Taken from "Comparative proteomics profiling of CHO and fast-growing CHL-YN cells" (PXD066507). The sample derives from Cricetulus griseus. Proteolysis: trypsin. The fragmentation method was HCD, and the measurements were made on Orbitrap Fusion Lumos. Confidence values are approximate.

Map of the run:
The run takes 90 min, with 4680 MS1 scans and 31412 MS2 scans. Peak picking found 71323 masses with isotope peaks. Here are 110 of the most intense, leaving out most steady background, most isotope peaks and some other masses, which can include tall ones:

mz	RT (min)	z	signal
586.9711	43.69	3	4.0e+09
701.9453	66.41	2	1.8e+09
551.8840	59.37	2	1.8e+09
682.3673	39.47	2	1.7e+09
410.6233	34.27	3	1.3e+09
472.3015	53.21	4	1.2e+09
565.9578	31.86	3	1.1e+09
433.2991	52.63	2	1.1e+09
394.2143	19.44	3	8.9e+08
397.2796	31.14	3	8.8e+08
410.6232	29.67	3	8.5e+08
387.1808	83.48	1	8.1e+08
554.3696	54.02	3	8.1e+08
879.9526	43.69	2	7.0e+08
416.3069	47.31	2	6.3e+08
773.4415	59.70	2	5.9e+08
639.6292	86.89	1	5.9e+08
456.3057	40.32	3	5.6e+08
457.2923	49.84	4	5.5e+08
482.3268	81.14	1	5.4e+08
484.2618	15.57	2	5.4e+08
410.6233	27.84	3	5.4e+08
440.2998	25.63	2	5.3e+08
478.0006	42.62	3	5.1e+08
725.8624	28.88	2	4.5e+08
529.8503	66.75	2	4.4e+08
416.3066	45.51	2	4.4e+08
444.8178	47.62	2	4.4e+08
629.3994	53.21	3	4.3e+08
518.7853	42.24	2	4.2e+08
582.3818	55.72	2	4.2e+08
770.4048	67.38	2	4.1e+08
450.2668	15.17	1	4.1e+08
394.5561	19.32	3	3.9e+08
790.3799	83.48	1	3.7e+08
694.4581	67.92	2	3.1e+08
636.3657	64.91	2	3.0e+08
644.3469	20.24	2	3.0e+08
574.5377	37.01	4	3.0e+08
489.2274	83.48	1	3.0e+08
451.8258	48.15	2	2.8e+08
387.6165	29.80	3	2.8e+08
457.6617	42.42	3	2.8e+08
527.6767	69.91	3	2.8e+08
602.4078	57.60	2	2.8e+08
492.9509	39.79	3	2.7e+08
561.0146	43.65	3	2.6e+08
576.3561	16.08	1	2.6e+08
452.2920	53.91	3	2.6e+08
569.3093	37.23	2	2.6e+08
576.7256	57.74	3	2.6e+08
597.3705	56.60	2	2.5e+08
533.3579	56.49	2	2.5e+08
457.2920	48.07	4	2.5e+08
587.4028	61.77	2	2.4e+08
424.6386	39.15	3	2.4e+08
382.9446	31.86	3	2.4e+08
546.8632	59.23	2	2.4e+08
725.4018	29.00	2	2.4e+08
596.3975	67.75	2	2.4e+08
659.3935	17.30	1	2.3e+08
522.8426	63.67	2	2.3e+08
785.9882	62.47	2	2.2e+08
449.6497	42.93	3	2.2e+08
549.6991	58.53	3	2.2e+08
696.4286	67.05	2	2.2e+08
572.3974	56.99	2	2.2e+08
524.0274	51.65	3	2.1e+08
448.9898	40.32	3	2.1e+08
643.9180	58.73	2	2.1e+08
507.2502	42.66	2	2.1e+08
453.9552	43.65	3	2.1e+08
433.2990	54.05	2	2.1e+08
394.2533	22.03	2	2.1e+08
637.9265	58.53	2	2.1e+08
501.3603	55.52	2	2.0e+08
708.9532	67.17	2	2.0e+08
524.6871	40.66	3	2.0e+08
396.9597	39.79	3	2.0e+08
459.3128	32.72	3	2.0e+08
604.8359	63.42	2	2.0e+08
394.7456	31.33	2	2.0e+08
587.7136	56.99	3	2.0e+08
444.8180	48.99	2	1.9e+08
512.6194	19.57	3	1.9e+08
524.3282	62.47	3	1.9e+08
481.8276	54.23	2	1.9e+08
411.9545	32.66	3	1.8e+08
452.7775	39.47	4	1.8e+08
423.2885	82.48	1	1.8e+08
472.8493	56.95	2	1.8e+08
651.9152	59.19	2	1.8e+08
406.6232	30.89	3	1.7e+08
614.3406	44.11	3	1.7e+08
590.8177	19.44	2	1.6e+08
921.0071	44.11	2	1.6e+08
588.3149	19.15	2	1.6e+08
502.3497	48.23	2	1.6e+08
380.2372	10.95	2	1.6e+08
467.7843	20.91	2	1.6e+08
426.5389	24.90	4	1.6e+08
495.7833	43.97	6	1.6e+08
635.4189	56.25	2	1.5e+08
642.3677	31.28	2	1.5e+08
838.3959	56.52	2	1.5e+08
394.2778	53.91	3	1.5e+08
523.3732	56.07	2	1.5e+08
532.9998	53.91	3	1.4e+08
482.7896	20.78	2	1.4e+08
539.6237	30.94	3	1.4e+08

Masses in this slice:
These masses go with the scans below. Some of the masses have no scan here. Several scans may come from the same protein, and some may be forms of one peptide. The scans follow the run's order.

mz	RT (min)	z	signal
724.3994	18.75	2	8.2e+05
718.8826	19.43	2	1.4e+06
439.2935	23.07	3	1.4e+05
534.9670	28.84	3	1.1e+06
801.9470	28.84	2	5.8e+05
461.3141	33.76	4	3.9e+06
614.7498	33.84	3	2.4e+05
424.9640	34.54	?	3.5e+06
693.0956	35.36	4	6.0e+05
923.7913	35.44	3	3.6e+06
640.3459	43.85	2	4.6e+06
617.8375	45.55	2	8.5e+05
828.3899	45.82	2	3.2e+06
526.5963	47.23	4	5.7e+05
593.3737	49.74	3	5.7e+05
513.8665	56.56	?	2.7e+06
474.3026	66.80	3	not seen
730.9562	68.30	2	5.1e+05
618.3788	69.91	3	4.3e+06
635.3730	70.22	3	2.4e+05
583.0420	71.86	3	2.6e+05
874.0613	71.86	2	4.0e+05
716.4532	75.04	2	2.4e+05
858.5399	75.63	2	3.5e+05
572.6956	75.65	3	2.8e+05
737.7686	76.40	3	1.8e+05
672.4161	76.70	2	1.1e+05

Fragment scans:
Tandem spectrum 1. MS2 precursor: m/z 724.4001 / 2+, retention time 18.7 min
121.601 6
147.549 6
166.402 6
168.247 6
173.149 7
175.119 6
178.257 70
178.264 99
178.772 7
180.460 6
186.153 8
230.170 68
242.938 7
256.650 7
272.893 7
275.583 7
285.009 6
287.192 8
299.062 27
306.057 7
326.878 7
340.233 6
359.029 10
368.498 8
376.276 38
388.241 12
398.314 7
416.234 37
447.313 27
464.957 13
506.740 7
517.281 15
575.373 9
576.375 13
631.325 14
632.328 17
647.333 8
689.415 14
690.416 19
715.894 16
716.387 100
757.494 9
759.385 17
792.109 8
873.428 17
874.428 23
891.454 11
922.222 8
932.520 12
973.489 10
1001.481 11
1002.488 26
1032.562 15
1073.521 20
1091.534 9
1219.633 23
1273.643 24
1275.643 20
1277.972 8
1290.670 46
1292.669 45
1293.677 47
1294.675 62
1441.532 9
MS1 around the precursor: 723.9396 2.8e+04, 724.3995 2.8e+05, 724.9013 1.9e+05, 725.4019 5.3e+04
Interpreted peaks:
376.276 → y1 +K[TMT6plex]
447.313 → y2 +A
575.373 → y3 +Q
689.415 → y4 +N
1032.562 → y7 +TNQ
287.192 → b1 +[TMT6plex]-G
416.234 → b2 +E
517.281 → b3 +T
631.325 → b4 +N
759.385 → b5 +Q
873.428 → b6 +N
1001.481 → b7 +Q
388.241 → a2
973.489 → a7
230.170 → tag ion
Proposed peptide: [TMT6plex]-GETNQNQAK[TMT6plex]
Certainty: very strong, 99%
From: Ribosome-binding protein 1 (Rrbp1, A0A9J7G634)

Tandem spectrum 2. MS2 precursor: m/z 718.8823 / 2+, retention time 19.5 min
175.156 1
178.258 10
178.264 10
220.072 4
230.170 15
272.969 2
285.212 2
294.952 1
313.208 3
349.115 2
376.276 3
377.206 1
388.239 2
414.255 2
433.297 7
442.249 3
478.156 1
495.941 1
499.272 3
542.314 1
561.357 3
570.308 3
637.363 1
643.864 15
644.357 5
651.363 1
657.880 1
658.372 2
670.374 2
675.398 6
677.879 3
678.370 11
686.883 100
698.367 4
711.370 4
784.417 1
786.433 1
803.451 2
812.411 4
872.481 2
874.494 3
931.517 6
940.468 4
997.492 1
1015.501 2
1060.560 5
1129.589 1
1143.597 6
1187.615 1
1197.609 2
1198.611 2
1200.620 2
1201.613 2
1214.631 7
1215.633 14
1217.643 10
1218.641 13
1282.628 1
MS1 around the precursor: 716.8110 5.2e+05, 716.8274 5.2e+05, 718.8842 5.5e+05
Interpreted peaks:
376.276 → y1 +K[TMT6plex]
433.297 → y2 +G
561.357 → y3 +Q
675.398 → y4 +N
803.451 → y5 +Q
874.494 → y6 +A
931.517 → y7 +G
1060.560 → y8 +E
377.206 → b1 +[TMT6plex]-M[Oxidation]
658.372 → y4-NH3
786.433 → y5-NH3
442.249 → b2-CH4SO
499.272 → b3-CH4SO
570.308 → b4-CH4SO
698.367 → b5-CH4SO
812.411 → b6-CH4SO
940.468 → b7-CH4SO
997.492 → b8-CH4SO
686.883 → parent-CH4SO²⁺
230.170 → tag ion
Proposed peptide: [TMT6plex]-M[Oxidation]EGAQNQGK[TMT6plex]
Certainty: strong, 90%
From: Ribosome-binding protein 1 (Rrbp1, A0A9J7G634)

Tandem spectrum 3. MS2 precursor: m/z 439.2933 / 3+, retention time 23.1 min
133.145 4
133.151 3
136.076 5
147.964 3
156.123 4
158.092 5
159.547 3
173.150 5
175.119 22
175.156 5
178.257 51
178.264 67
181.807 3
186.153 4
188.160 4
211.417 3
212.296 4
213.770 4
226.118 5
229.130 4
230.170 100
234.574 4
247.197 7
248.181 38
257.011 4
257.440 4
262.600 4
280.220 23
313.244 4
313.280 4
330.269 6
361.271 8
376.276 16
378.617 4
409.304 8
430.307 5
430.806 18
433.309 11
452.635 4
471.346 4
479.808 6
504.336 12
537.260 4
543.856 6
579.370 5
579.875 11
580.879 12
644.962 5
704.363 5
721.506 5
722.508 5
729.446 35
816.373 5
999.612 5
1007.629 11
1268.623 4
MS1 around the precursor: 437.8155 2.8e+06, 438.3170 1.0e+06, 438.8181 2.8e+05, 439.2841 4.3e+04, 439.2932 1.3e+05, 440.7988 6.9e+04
Interpreted peaks: no assignments
Proposed peptide: unknown

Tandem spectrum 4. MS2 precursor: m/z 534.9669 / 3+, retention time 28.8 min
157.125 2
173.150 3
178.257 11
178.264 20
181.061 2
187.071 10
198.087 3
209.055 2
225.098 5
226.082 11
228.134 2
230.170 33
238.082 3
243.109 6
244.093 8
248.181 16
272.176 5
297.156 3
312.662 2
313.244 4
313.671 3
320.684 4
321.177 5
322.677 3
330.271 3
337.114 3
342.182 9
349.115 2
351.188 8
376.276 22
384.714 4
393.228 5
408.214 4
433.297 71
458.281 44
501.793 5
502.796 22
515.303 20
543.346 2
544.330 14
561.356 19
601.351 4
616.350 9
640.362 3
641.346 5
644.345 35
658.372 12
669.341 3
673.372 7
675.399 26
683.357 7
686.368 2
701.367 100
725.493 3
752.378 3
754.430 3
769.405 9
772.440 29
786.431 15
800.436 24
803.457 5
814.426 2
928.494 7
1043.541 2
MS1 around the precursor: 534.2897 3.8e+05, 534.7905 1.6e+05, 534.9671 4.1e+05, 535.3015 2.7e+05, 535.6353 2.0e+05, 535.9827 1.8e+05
Interpreted peaks:
376.276 → y1 +K[TMT6plex]
433.297 → y2 +G
561.356 → y3 +Q
675.399 → y4 +N
803.457 → y5 +Q
458.281 → b1 +[TMT6plex]-K[Succinyl]
515.303 → b2 +G
644.345 → b3 +E
322.677 → b3²⁺
701.367 → b4 +G
351.188 → b4²⁺
800.436 → b5 +V
928.494 → b6 +Q
543.346 → y3-H2O
544.330 → y3-NH3
658.372 → y4-NH3
786.431 → y5-NH3
313.671 → b3-H2O²⁺
683.357 → b4-H2O
342.182 → b4-H2O²⁺
616.350 → a3
673.372 → a4
772.440 → a5
187.071 → internal GE
226.082 → internal GEG-H2O
228.134 → internal VQ
243.109 → internal QN
244.093 → internal GEG
230.170 → tag ion
Proposed peptide: [TMT6plex]-K[Succinyl]GEGVQNQGK[TMT6plex]
Certainty: strong, 90%
From: Ribosome-binding protein 1 (Rrbp1, A0A9J7G634)

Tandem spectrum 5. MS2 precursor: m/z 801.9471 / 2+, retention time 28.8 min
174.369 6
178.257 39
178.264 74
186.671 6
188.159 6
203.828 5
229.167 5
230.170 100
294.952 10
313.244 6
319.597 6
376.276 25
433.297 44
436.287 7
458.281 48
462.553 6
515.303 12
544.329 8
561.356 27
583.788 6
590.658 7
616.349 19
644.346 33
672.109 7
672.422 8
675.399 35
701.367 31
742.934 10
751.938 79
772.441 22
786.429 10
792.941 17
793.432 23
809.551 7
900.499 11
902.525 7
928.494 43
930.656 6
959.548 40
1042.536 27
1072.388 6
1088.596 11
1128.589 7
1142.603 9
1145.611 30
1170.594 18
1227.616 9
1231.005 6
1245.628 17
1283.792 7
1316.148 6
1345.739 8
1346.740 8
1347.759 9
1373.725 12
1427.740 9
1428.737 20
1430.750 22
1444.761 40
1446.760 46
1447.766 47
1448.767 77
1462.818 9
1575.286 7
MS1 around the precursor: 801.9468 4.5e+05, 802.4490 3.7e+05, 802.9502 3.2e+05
Same neutral mass as scan 4, at another charge and at about the same time. Shared peaks include scan 4's b2, b3, b4, b6, y1, y2, y3 and y4.
Interpreted peaks:
376.276 → y1 +K[TMT6plex]
433.297 → y2 +G
561.356 → y3 +Q
675.399 → y4 +N
902.525 → y6 +VQ
959.548 → y7 +G
1088.596 → y8 +E
1145.611 → y9 +G
458.281 → b1 +[TMT6plex]-K[Succinyl]
515.303 → b2 +G
644.346 → b3 +E
701.367 → b4 +G
928.494 → b6 +VQ
1042.536 → b7 +N
1170.594 → b8 +Q
1227.616 → b9 +G
544.329 → y3-NH3
786.429 → y5-NH3
1128.589 → y9-NH3
616.349 → a3
900.499 → a6
1142.603 → a8
792.941 → parent-H2O²⁺
793.432 → parent-NH3²⁺
230.170 → tag ion
Proposed peptide: [TMT6plex]-K[Succinyl]GEGVQNQGK[TMT6plex]
Certainty: strong, 90%
From: Ribosome-binding protein 1 (Rrbp1, A0A9J7G634)

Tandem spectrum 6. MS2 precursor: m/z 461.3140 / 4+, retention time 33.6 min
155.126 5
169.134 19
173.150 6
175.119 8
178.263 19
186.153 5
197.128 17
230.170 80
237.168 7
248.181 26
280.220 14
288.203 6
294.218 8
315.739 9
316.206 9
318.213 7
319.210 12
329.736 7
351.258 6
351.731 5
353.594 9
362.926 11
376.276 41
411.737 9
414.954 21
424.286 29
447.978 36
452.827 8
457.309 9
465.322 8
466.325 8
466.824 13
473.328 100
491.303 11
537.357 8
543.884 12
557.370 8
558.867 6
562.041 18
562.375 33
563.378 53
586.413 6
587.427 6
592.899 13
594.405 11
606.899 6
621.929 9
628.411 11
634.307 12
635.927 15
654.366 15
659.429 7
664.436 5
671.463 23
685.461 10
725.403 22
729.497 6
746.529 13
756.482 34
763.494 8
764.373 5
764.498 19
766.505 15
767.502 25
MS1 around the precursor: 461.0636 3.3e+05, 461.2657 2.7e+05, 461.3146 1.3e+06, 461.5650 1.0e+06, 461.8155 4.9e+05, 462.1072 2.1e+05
Interpreted peaks:
376.276 → y1 +K[TMT6plex]
473.328 → y2 +P
237.168 → y2²⁺
659.429 → y4 +SV
756.482 → y5 +P
557.370 → y6²⁺ +K[TMT6plex]
628.411 → y8²⁺ +AA
587.427 → b1 +[TMT6plex]-K[TMT6plex]
294.218 → b1²⁺
329.736 → b2²⁺ +A
729.497 → b3 +A
543.884 → b4²⁺ +K[TMT6plex]
362.926 → b4³⁺
635.927 → b6²⁺ +PS
424.286 → b6³⁺
685.461 → b7²⁺ +V
457.309 → b7³⁺
230.170 → tag ion
Proposed peptide: [TMT6plex]-K[TMT6plex]AAK[TMT6plex]PSVPK[TMT6plex]
Certainty: very strong, 99%
From: H1.10 linker histone (LOC113836998, A0A8C2M9P6)

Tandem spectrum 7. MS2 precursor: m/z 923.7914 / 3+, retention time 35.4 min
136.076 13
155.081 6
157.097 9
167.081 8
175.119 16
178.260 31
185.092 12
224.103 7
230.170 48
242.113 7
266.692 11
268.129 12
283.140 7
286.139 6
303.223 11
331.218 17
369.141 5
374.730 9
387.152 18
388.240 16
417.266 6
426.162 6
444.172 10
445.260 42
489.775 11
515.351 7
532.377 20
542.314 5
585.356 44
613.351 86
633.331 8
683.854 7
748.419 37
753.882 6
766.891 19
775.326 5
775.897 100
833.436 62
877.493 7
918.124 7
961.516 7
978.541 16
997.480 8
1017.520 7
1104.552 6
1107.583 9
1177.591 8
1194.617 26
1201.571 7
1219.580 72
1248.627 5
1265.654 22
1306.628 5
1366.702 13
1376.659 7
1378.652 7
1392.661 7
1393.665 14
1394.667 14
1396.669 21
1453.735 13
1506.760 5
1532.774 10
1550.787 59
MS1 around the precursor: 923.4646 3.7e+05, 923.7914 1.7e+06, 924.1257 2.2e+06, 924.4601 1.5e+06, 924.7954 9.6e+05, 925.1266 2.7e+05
Interpreted peaks:
175.119 → y1 +R
532.377 → y2 +K[TMT6plex]
266.692 → y2²⁺
374.730 → y4²⁺ +SE
877.493 → y5 +E
978.541 → y6 +T
489.775 → y6²⁺
1107.583 → y7 +E
1194.617 → y8 +S
1265.654 → y9 +A
633.331 → y9²⁺
1366.702 → y10 +T
683.854 → y10²⁺
1453.735 → y11 +S
1550.787 → y12 +P
775.897 → y12²⁺
997.480 → y17²⁺
331.218 → b1 +[TMT6plex]-T
388.240 → b2 +G
445.260 → b3 +G
542.314 → b4 +P
613.351 → b5 +A
833.436 → b7 +YG
1017.520 → b9 +PS
1104.552 → b10 +S
1219.580 → b11 +D
515.351 → y2-NH3
961.516 → y6-NH3
1177.591 → y8-NH3
1248.627 → y9-NH3
1532.774 → y12-H2O
766.891 → y12-H2O²⁺
1201.571 → b11-H2O
303.223 → a1
417.266 → a3
585.356 → a5
918.124 → parent-NH3³⁺
155.081 → internal GP
157.097 → internal PS-CO
167.081 → internal PS-H2O
185.092 → internal PS
224.103 → internal GPS-H2O
242.113 → internal GPS
268.129 → internal PST-H2O
283.140 → internal GGPA
286.139 → internal PST
387.152 → internal PSSD
136.076 → Imm-Y
230.170 → tag ion
Proposed peptide: [TMT6plex]-TGGPAYGPSSDPSTASETESEK[TMT6plex]R
Certainty: very strong, 99%
From: Fragile X mental retardation syndrome-related protein 2 (I79_002741, G3GY70)

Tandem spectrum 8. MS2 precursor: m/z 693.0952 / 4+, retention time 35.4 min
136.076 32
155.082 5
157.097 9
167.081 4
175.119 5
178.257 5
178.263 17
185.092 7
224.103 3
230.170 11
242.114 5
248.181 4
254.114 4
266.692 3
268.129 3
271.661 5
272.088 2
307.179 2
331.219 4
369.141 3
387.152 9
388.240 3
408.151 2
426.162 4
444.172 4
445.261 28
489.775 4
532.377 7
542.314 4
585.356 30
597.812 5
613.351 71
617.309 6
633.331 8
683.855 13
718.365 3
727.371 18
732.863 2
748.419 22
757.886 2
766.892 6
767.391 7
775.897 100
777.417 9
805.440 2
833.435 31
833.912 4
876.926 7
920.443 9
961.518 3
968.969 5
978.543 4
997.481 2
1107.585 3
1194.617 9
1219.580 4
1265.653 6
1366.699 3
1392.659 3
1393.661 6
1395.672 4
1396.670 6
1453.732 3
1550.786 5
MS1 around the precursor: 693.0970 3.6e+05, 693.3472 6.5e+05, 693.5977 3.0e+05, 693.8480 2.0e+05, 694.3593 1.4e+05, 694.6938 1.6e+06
Same neutral mass as scan 7, at another charge and at about the same time. Recurring here: that scan's y9, y9²⁺, y10, y10²⁺, y11, y12, y12²⁺ and y17²⁺.
Interpreted peaks:
175.119 → y1 +R
532.377 → y2 +K[TMT6plex]
266.692 → y2²⁺
978.543 → y6
489.775 → y6²⁺
1107.585 → y7 +E
1194.617 → y8 +S
597.812 → y8²⁺
1265.653 → y9 +A
633.331 → y9²⁺
1366.699 → y10 +T
683.855 → y10²⁺
1453.732 → y11 +S
727.371 → y11²⁺
1550.786 → y12 +P
775.897 → y12²⁺
876.926 → y14²⁺ +SD
920.443 → y15²⁺ +S
968.969 → y16²⁺ +P
997.481 → y17²⁺ +G
331.219 → b1 +[TMT6plex]-T
388.240 → b2 +G
445.261 → b3 +G
542.314 → b4 +P
613.351 → b5 +A
833.435 → b7 +YG
1219.580 → b11
961.518 → y6-NH3
718.365 → y11-H2O²⁺
766.892 → y12-H2O²⁺
585.356 → a5
805.440 → a7
155.082 → internal GP
157.097 → internal PS-CO
167.081 → internal PS-H2O
185.092 → internal PS
224.103 → internal GPS-H2O
242.114 → internal GPS
387.152 → internal PSSD
136.076 → Imm-Y
230.170 → tag ion
767.391 → y12-H2O²⁺ isotope
Proposed peptide: [TMT6plex]-TGGPAYGPSSDPSTASETESEK[TMT6plex]R
Certainty: very strong, 99%
From: Fragile X mental retardation syndrome-related protein 2 (I79_002741, G3GY70)

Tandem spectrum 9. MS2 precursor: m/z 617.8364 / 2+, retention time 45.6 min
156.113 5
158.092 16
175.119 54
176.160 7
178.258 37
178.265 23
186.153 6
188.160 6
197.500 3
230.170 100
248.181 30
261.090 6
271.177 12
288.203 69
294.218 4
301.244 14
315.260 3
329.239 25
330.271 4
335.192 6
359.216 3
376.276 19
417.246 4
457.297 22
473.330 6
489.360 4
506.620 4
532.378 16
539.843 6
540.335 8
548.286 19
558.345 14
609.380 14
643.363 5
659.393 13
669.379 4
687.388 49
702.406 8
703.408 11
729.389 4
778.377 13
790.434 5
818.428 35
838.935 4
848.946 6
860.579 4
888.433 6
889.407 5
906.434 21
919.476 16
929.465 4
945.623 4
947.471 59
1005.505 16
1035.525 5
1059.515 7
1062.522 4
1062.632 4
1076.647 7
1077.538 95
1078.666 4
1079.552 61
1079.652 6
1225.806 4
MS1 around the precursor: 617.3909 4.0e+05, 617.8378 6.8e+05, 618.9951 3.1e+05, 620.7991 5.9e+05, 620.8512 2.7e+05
Interpreted peaks:
175.119 → y1 +R
288.203 → y2 +L
417.246 → y3 +E
548.286 → y4 +M
778.377 → y6 +TE
906.434 → y7 +Q
329.239 → b1 +[TMT6plex]-V
457.297 → b2 +Q
558.345 → b3 +T
687.388 → b4 +E
818.428 → b5 +M
947.471 → b6 +E
158.092 → y1-NH3
271.177 → y2-NH3
888.433 → y7-H2O
889.407 → y7-NH3
540.335 → b3-H2O
669.379 → b4-H2O
929.465 → b6-H2O
301.244 → a1
659.393 → a4
790.434 → a5
919.476 → a6
261.090 → internal EM
230.170 → tag ion
Proposed peptide: [TMT6plex]-VQTEMELR
Certainty: very strong, 99%
From: [histone H3]-lysine(4) N-trimethyltransferase (Smyd1, A0A8C2LQM6)

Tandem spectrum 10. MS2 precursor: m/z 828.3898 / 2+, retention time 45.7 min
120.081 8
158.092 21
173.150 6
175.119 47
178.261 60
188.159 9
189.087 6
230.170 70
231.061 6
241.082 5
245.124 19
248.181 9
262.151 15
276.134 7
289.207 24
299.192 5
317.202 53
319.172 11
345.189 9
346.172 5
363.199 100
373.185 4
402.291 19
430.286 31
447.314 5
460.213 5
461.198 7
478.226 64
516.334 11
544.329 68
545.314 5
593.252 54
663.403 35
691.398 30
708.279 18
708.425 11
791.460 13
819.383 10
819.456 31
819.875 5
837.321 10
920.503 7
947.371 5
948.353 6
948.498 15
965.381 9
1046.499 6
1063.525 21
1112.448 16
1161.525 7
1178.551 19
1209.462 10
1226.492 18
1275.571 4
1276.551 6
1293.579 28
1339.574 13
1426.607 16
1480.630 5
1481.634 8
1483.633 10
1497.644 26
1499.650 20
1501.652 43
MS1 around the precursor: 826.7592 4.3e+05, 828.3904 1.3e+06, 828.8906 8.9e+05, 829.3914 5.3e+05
Interpreted peaks:
175.119 → y1 +R
262.151 → y2 +S
363.199 → y3 +T
478.226 → y4 +D
593.252 → y5 +D
708.279 → y6 +D
837.321 → y7 +E
965.381 → y8 +Q
1112.448 → y9 +F
1226.492 → y10 +N
1339.574 → y11 +L
317.202 → b1 +[TMT6plex]-S
430.286 → b2 +L
544.329 → b3 +N
691.398 → b4 +F
819.456 → b5 +Q
948.498 → b6 +E
1063.525 → b7 +D
1178.551 → b8 +D
1293.579 → b9 +D
158.092 → y1-NH3
245.124 → y2-NH3
345.189 → y3-H2O
346.172 → y3-NH3
460.213 → y4-H2O
461.198 → y4-NH3
947.371 → y8-H2O
948.353 → y8-NH3
1209.462 → y10-NH3
1046.499 → b7-NH3
1161.525 → b8-NH3
1275.571 → b9-H2O
1276.551 → b9-NH3
289.207 → a1
402.291 → a2
516.334 → a3
663.403 → a4
791.460 → a5
920.503 → a6
819.383 → parent-H2O²⁺
819.875 → parent-NH3²⁺
189.087 → internal TS
231.061 → internal DD
276.134 → internal FQ
120.081 → Imm-F
230.170 → tag ion
Proposed peptide: [TMT6plex]-SLNFQEDDDTSR
Certainty: very strong, 99%
From: Phosphorylated adapter RNA export protein (Phax, A0A061IHW3)

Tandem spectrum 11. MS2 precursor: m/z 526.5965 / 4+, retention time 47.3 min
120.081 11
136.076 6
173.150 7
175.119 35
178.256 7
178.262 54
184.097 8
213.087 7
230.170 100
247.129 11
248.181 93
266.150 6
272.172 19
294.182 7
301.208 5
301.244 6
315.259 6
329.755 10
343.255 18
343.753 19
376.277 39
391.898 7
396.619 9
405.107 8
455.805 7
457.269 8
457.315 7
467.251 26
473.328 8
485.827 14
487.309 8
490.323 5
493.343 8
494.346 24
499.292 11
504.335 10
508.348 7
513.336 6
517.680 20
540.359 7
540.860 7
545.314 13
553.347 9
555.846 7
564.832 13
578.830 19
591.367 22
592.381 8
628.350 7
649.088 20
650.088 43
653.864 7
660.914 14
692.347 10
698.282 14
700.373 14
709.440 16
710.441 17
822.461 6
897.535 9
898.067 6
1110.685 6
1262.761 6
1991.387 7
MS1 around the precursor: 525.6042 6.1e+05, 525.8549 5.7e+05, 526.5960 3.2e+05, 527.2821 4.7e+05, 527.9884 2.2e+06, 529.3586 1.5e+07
Interpreted peaks:
175.119 → y1 +R
553.347 → y5
455.805 → y6²⁺ +K[TMT6plex]
1110.685 → y8 +AE
555.846 → y8²⁺
660.914 → y10²⁺ +PI
709.440 → y11²⁺ +P
592.381 → y12³⁺ +K[TMT6plex]
343.753 → b2²⁺ +[TMT6plex]-VK[TMT6plex]
517.680 → b8³⁺
301.244 → a1
230.170 → tag ion
Proposed peptide: [TMT6plex]-VK[TMT6plex]PPIAEK[TMT6plex]PPLAR
Certainty: very strong, 99%
From: NHS like 2 (Nhsl2, A0A8C2MHM0)

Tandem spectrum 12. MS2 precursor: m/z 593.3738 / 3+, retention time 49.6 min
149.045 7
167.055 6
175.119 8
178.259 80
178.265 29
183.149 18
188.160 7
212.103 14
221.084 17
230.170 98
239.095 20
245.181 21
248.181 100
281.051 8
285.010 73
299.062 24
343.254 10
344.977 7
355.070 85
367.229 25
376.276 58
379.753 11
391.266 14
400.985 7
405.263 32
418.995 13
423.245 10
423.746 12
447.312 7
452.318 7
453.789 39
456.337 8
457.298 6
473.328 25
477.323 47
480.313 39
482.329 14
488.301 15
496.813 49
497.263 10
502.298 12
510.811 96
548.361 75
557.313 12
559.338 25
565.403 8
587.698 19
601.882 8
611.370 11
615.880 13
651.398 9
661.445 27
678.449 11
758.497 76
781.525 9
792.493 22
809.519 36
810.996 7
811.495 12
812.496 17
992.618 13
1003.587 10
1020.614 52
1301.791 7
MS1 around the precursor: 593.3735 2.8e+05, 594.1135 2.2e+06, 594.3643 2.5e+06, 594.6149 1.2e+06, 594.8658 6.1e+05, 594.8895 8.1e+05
Interpreted peaks:
376.276 → y1 +K[TMT6plex]
477.323 → y2 +T
548.361 → y3 +A
661.445 → y4 +L
758.497 → y5 +P
379.753 → y5²⁺
343.254 → b1 +[TMT6plex]-L
809.519 → b5
405.263 → b5²⁺
453.789 → b6²⁺ +P
1020.614 → b7 +N
510.811 → b7²⁺
559.338 → b8²⁺ +P
615.880 → b9²⁺ +L
1301.791 → b10 +A
651.398 → b10²⁺
482.329 → b2-NH3
678.449 → b4-NH3
792.493 → b5-NH3
1003.587 → b7-NH3
502.298 → b7-NH3²⁺
781.525 → a5
992.618 → a7
587.698 → parent-NH3³⁺
212.103 → internal NP
230.170 → tag ion
Proposed peptide: [TMT6plex]-LRPVNPNPLATK[TMT6plex]
Certainty: very strong, 99%
From: Fragile X mental retardation syndrome-related protein 2 (I79_002741, G3GY70)

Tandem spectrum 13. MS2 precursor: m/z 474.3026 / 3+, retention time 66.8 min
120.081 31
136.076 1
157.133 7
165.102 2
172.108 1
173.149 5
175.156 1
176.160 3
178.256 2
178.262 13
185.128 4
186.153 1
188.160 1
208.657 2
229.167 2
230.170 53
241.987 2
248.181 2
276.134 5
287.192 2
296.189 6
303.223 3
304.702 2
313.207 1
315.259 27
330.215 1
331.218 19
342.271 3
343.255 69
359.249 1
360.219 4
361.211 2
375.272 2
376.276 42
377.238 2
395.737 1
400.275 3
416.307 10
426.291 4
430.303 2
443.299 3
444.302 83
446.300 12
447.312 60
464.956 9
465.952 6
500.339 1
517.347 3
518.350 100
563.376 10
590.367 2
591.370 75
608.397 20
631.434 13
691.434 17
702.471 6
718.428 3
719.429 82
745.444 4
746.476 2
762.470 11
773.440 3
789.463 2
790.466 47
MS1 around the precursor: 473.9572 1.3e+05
Interpreted peaks:
376.276 → y1 +K[TMT6plex]
447.312 → y2 +A
518.350 → y3 +A
631.434 → y4 +I
702.471 → y5 +A
331.218 → b1 +[TMT6plex]-T
444.302 → b2 +I
591.370 → b3 +F
719.429 → b4 +Q
790.466 → b5 +A
359.249 → y1-NH3
500.339 → y3-H2O
426.291 → b2-H2O
773.440 → b5-NH3
303.223 → a1
416.307 → a2
563.376 → a3
691.434 → a4
762.470 → a5
157.133 → internal AI-CO
185.128 → internal AI
276.134 → internal FQ
120.081 → Imm-F
230.170 → tag ion
Proposed peptide: [TMT6plex]-TIFQAIAAK[TMT6plex]
Certainty: very strong, 99%
From: 6-phosphogluconate dehydrogenase, decarboxylating (Pgd, A0A8C2LHM0)

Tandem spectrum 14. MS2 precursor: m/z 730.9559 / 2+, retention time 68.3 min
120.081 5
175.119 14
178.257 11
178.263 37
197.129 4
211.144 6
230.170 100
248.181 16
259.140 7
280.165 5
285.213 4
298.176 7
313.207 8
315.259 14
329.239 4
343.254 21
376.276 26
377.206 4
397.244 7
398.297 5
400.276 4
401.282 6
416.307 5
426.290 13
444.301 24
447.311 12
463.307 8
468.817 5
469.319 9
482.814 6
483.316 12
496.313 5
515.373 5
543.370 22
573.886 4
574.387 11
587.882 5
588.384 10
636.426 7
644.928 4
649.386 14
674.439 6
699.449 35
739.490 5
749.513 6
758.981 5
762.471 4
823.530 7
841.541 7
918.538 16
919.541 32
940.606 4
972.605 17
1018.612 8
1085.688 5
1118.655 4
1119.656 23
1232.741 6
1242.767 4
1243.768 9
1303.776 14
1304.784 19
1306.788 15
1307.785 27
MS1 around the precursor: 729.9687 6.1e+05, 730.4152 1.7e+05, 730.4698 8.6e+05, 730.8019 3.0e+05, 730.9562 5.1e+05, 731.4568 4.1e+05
Interpreted peaks:
175.119 → y1 +R
918.538 → y8
1118.655 → y10 +TV
343.254 → b1 +[TMT6plex]-L
444.301 → b2 +T
543.370 → b3 +V
739.490 → b5 +PV
259.140 → y2-NH3
426.290 → b2-H2O
315.259 → a1
416.307 → a2
515.373 → a3
120.081 → Imm-F
230.170 → tag ion
Proposed peptide: [TMT6plex]-LTVPVTVVFTR
Certainty: very strong, 99%
From: GPI transamidase component PIG-S (Pigs, G3IK45)

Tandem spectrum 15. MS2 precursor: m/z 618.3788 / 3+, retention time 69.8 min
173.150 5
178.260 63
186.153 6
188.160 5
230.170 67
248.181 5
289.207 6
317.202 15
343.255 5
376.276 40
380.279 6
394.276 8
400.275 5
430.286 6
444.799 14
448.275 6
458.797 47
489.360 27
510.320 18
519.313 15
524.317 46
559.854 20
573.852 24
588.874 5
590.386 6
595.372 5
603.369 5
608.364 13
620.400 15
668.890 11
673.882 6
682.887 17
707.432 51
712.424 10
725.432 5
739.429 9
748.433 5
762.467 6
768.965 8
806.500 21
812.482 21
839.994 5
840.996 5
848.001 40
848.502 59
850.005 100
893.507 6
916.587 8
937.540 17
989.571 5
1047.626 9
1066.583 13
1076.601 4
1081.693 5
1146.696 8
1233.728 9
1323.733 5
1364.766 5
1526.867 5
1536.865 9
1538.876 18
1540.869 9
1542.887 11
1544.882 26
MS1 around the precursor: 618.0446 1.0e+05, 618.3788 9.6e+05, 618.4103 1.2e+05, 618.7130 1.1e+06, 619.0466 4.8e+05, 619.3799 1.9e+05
Interpreted peaks:
376.276 → y1 +K[TMT6plex]
489.360 → y2 +L
620.400 → y3 +M
707.432 → y4 +S
806.500 → y5 +V
937.540 → y6 +M
1066.583 → y7 +E
712.424 → y8²⁺ +K[TMT6plex]
768.965 → y9²⁺ +L
317.202 → b1 +[TMT6plex]-S
430.286 → b2 +L
394.276 → b3²⁺ +K[TMT6plex]
916.587 → b4 +E
458.797 → b4²⁺
1047.626 → b5 +M
524.317 → b5²⁺
1146.696 → b6 +V
573.852 → b6²⁺
1233.728 → b7 +S
1364.766 → b8 +M
682.887 → b8²⁺
739.429 → b9²⁺ +L
603.369 → y3-NH3
608.364 → b7-H2O²⁺
673.882 → b8-H2O²⁺
289.207 → a1
230.170 → tag ion
Proposed peptide: [TMT6plex]-SLK[TMT6plex]EMVSMLK[TMT6plex]
Certainty: very strong, 99%
From: 6-phosphogluconate dehydrogenase, decarboxylating (Pgd, A0A8C2LHM0)

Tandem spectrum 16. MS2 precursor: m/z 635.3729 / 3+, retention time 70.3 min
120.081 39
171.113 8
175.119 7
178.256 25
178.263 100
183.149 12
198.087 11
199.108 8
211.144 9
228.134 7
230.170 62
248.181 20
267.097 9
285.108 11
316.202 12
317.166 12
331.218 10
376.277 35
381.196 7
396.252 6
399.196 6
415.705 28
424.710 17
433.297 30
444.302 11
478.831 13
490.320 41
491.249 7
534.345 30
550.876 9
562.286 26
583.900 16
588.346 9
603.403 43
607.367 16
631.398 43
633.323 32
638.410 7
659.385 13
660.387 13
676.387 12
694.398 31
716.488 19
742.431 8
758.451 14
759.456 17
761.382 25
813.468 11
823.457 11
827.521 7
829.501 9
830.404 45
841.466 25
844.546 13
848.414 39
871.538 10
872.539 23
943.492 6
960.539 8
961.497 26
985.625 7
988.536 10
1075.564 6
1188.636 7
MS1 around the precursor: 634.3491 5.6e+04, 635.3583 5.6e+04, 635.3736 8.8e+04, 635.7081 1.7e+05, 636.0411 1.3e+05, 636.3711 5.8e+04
Interpreted peaks:
376.277 → y1 +K[TMT6plex]
490.320 → y2 +N
603.403 → y3 +L
716.488 → y4 +L
844.546 → y5 +Q
331.218 → b1 +[TMT6plex]-T
491.249 → b2 +C[Carbamidomethyl]
562.286 → b3 +A
633.323 → b4 +A
761.382 → b5 +Q
848.414 → b6 +S
961.497 → b7 +L
1188.636 → b9 +VQ
827.521 → y5-NH3
830.404 → b6-H2O
943.492 → b7-H2O
230.170 → tag ion
Proposed peptide: [TMT6plex]-TC[Carbamidomethyl]AAQSLVQLLNK[TMT6plex]
Certainty: very strong, 99%
From: Condensin-2 complex subunit D3 (Ncapd3, A0A9J7FXK2)
Another precursor seems to contribute: [TMT6plex]-TLYSFFSPTPTGK[TMT6plex], charge 3, m/z 635.36; its peaks: y2 433.297, b2 444.302, y3 534.345, b3 607.367, y4 631.398, b4 694.398, y6 829.501, b5 841.466, b6 988.536, b7 1075.564

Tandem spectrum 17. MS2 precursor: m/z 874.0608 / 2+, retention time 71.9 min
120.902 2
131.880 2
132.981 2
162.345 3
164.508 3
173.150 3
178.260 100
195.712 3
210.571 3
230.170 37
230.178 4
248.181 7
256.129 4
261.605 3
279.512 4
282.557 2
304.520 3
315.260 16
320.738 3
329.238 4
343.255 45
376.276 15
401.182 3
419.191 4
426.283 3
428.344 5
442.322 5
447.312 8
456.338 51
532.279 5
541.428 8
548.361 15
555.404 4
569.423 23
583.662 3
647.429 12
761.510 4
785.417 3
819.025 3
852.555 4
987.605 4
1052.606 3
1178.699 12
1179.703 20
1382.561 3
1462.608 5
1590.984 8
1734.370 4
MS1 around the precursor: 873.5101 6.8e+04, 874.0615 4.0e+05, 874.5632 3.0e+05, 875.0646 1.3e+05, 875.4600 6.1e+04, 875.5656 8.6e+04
Interpreted peaks:
376.276 → y1 +K[TMT6plex]
447.312 → y2 +A
548.361 → y3 +T
647.429 → y4 +V
1178.699 → y9
343.255 → b1 +[TMT6plex]-L
456.338 → b2 +L
569.423 → b3 +L
987.605 → b7
315.260 → a1
428.344 → a2
541.428 → a3
256.129 → internal PGT
419.191 → internal PGTY
532.279 → internal PGTYI
230.170 → tag ion
Proposed peptide: [TMT6plex]-LLLPGTYIVTAK[TMT6plex]
Certainty: very strong, 98%
From: Carboxypeptidase N catalytic chain-like protein (H671_3g8862, A0A061IBQ0)

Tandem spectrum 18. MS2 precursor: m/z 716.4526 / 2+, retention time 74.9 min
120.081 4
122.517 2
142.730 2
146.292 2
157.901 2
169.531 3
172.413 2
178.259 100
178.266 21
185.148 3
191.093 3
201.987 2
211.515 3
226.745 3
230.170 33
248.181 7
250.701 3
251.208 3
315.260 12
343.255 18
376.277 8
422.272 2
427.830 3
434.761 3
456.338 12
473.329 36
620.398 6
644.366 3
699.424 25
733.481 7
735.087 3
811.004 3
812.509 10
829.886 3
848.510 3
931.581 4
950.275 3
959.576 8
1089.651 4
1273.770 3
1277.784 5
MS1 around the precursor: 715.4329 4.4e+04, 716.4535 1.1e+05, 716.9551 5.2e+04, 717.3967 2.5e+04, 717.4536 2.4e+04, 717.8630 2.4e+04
Interpreted peaks:
376.277 → y1 +K[TMT6plex]
473.329 → y2 +P
620.398 → y3 +F
733.481 → y4 +L
848.510 → y5 +D
1089.651 → y7 +LQ
343.255 → b1 +[TMT6plex]-L
456.338 → b2 +L
699.424 → b4 +QD
812.509 → b5 +L
959.576 → b6 +F
315.260 → a1
931.581 → a6
120.081 → Imm-F
230.170 → tag ion
Proposed peptide: [TMT6plex]-LLQDLFPK[TMT6plex]
Certainty: very strong, 99%
From: Phosphodiesterase (Pde2a, A0A9J7FMQ6)

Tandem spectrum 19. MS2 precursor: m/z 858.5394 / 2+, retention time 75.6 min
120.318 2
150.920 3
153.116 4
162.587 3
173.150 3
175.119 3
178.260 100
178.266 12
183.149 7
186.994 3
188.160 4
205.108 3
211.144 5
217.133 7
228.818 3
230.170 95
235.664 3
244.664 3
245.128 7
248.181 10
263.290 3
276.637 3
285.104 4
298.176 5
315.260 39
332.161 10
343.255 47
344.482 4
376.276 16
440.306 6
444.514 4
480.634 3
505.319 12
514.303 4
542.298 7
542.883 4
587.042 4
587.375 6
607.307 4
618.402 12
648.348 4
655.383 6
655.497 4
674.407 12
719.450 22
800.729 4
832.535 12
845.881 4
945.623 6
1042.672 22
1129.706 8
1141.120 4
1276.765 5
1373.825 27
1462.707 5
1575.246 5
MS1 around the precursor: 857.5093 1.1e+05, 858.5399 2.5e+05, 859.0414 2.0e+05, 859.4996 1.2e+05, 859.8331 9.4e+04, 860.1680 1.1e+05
Interpreted peaks:
376.276 → y1 +K[TMT6plex]
505.319 → y2 +E
618.402 → y3 +L
719.450 → y4 +T
832.535 → y5 +I
945.623 → y6 +I
1042.672 → y7 +P
1129.706 → y8 +S
1276.765 → y9 +F
1373.825 → y10 +P
343.255 → b1 +[TMT6plex]-L
440.306 → b2 +P
587.375 → b3 +F
674.407 → b4 +S
315.260 → a1
183.149 → internal PI-CO
211.144 → internal PI
217.133 → internal PF-CO
245.128 → internal PF
298.176 → internal SPI
332.161 → internal PFS
542.298 → internal PFSPI
655.383 → internal PFSPII
230.170 → tag ion
Proposed peptide: [TMT6plex]-LPFSPIITLEK[TMT6plex]
Certainty: very strong, 99%
From: NHS like 2 (Nhsl2, A0A8C2MHM0)

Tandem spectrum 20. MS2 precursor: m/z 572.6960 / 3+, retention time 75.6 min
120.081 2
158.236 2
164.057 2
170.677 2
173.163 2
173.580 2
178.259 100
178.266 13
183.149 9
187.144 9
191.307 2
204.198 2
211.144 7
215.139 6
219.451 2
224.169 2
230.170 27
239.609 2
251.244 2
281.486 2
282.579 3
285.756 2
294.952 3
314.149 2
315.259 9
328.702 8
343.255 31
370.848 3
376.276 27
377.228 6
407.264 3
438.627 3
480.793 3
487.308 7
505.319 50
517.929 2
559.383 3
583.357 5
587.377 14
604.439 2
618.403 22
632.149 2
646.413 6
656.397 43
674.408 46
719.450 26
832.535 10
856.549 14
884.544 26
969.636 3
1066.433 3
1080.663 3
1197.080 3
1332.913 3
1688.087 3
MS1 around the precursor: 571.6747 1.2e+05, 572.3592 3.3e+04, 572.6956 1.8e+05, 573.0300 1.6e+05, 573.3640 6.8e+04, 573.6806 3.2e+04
The same neutral mass as scan 19, in a different charge state and at about the same time. Recurring here: that scan's b1, b3, b4, y1, y2, y3, y4 and y5.
Interpreted peaks:
376.276 → y1 +K[TMT6plex]
505.319 → y2 +E
618.403 → y3 +L
719.450 → y4 +T
832.535 → y5 +I
343.255 → b1 +[TMT6plex]-L
587.377 → b3 +PF
674.408 → b4 +S
884.544 → b6 +PI
487.308 → y2-H2O
656.397 → b4-H2O
1080.663 → b8-H2O
315.259 → a1
559.383 → a3
646.413 → a4
856.549 → a6
183.149 → internal PI-CO
187.144 → internal IT-CO
211.144 → internal PI
215.139 → internal IT
120.081 → Imm-F
230.170 → tag ion
Proposed peptide: [TMT6plex]-LPFSPIITLEK[TMT6plex]
Certainty: very strong, 99%
From: NHS like 2 (Nhsl2, A0A8C2MHM0)

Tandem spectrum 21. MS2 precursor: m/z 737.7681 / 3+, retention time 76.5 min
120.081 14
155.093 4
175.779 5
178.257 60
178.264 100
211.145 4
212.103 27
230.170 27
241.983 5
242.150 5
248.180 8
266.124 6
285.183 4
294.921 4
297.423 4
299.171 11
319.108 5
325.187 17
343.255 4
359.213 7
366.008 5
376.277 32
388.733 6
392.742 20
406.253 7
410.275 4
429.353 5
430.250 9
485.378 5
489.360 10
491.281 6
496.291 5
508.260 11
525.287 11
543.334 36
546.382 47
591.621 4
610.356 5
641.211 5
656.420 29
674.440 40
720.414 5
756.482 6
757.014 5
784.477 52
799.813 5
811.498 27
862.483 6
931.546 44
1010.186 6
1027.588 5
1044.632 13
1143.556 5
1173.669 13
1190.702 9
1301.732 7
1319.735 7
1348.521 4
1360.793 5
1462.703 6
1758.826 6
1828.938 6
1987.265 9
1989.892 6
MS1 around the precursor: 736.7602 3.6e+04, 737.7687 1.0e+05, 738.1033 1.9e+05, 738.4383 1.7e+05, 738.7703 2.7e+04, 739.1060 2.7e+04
Interpreted peaks:
376.277 → y1 +K[TMT6plex]
489.360 → y2 +I
546.382 → y3 +G
674.440 → y4 +Q
811.498 → y5 +H
406.253 → y5²⁺
359.213 → b1 +[TMT6plex]-E
430.250 → b2 +A
543.334 → b3 +L
656.420 → b4 +I
784.477 → b5 +Q
931.546 → b6 +F
1044.632 → b7 +L
1173.669 → b8 +E
1301.732 → b9 +Q
756.482 → a5
242.150 → internal IQ
266.124 → internal HQ
299.171 → internal QGI
120.081 → Imm-F
230.170 → tag ion
Proposed peptide: [TMT6plex]-EALIQFLEQVHQGIK[TMT6plex]
Certainty: very strong, 99%
From: Carboxypeptidase N catalytic chain-like protein (H671_3g8862, A0A061IBQ0)

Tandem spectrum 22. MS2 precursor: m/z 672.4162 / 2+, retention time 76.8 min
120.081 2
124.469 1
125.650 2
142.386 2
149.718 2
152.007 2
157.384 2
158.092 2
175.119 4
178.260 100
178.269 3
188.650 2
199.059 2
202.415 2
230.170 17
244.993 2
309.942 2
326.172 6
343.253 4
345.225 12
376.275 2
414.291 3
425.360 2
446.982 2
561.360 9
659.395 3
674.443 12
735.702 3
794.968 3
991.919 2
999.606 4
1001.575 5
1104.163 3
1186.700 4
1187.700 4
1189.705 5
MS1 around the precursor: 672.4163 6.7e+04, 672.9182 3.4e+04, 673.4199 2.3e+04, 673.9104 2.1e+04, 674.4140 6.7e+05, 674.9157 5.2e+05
Interpreted peaks:
175.119 → y1 +R
345.225 → y3 +LG
1001.575 → y9
343.253 → b1 +[TMT6plex]-L
414.291 → b2 +A
561.360 → b3 +F
674.443 → b4 +L
999.606 → b7 +PLD
158.092 → y1-NH3
326.172 → internal PLD
120.081 → Imm-F
230.170 → tag ion
Proposed peptide: [TMT6plex]-LAFLPLDLGR
Certainty: very strong, 99%
From: Leucine rich repeat containing 28 (Lrrc28, A0A8C2LJM3)

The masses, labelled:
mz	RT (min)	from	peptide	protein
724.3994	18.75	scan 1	[TMT6plex]-GETNQNQAK[TMT6plex]	Rrbp1
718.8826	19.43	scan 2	[TMT6plex]-M[Oxidation]EGAQNQGK[TMT6plex]	Rrbp1
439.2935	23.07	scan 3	unassigned	-
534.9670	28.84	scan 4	[TMT6plex]-K[Succinyl]GEGVQNQGK[TMT6plex]	Rrbp1
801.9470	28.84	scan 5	[TMT6plex]-K[Succinyl]GEGVQNQGK[TMT6plex]	Rrbp1
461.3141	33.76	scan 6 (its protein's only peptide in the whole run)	[TMT6plex]-K[TMT6plex]AAK[TMT6plex]PSVPK[TMT6plex]	H1.10 linker histone (A0A8C2M9P6) (rests on one peptide)
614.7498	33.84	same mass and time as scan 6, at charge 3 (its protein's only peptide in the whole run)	[TMT6plex]-K[TMT6plex]AAK[TMT6plex]PSVPK[TMT6plex]	H1.10 linker histone (A0A8C2M9P6) (rests on one peptide)
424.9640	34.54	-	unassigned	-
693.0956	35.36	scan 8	[TMT6plex]-TGGPAYGPSSDPSTASETESEK[TMT6plex]R	Fragile X mental retardation syndrome-related protein 2 (G3GY70)
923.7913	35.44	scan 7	[TMT6plex]-TGGPAYGPSSDPSTASETESEK[TMT6plex]R	Fragile X mental retardation syndrome-related protein 2 (G3GY70)
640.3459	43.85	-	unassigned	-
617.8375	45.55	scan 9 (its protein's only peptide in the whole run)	[TMT6plex]-VQTEMELR	Smyd1 (rests on one peptide)
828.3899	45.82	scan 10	[TMT6plex]-SLNFQEDDDTSR	Phax
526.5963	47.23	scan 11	[TMT6plex]-VK[TMT6plex]PPIAEK[TMT6plex]PPLAR	Nhsl2
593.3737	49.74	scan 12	[TMT6plex]-LRPVNPNPLATK[TMT6plex]	Fragile X mental retardation syndrome-related protein 2 (G3GY70)
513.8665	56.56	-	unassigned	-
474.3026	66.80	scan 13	[TMT6plex]-TIFQAIAAK[TMT6plex]	Pgd
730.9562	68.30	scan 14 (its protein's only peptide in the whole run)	[TMT6plex]-LTVPVTVVFTR	Pigs (rests on one peptide)
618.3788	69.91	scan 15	[TMT6plex]-SLK[TMT6plex]EMVSMLK[TMT6plex]	Pgd
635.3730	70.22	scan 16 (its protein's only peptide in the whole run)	[TMT6plex]-TC[Carbamidomethyl]AAQSLVQLLNK[TMT6plex]	Ncapd3 (rests on one peptide)
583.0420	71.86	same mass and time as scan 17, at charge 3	[TMT6plex]-LLLPGTYIVTAK[TMT6plex]	Carboxypeptidase N catalytic chain-like protein (A0A061IBQ0)
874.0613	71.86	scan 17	[TMT6plex]-LLLPGTYIVTAK[TMT6plex]	Carboxypeptidase N catalytic chain-like protein (A0A061IBQ0)
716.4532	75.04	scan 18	[TMT6plex]-LLQDLFPK[TMT6plex]	Pde2a
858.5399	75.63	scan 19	[TMT6plex]-LPFSPIITLEK[TMT6plex]	Nhsl2
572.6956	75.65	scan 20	[TMT6plex]-LPFSPIITLEK[TMT6plex]	Nhsl2
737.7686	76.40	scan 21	[TMT6plex]-EALIQFLEQVHQGIK[TMT6plex]	Carboxypeptidase N catalytic chain-like protein (A0A061IBQ0)
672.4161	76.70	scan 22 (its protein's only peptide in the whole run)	[TMT6plex]-LAFLPLDLGR	Lrrc28 (rests on one peptide)

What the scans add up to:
- Scans 1, 2, 4 and 5: 3 peptides of Ribosome-binding protein 1 (Rrbp1, A0A9J7G634). These scans cover residues 312-320, 352-360 and 541-550 of its 1526 residues.
- Scans 7, 8 and 12: 2 peptides of Fragile X mental retardation syndrome-related protein 2 (I79_002741, G3GY70). These scans cover residues 174-185 and 453-475 of its 690 residues.
- Scans 11, 19 and 20: 2 peptides of NHS like 2 (Nhsl2, A0A8C2MHM0). These scans cover residues 866-878 and 1030-1040 of its 1224 residues.
- Scans 13 and 15: 2 peptides of 6-phosphogluconate dehydrogenase, decarboxylating (Pgd, A0A8C2LHM0). These scans cover residues 57-66 and 155-163 of its 483 residues.
- Scans 17 and 21: 2 peptides of Carboxypeptidase N catalytic chain-like protein (H671_3g8862, A0A061IBQ0). These scans cover residues 361-375 and 411-422 of its 489 residues.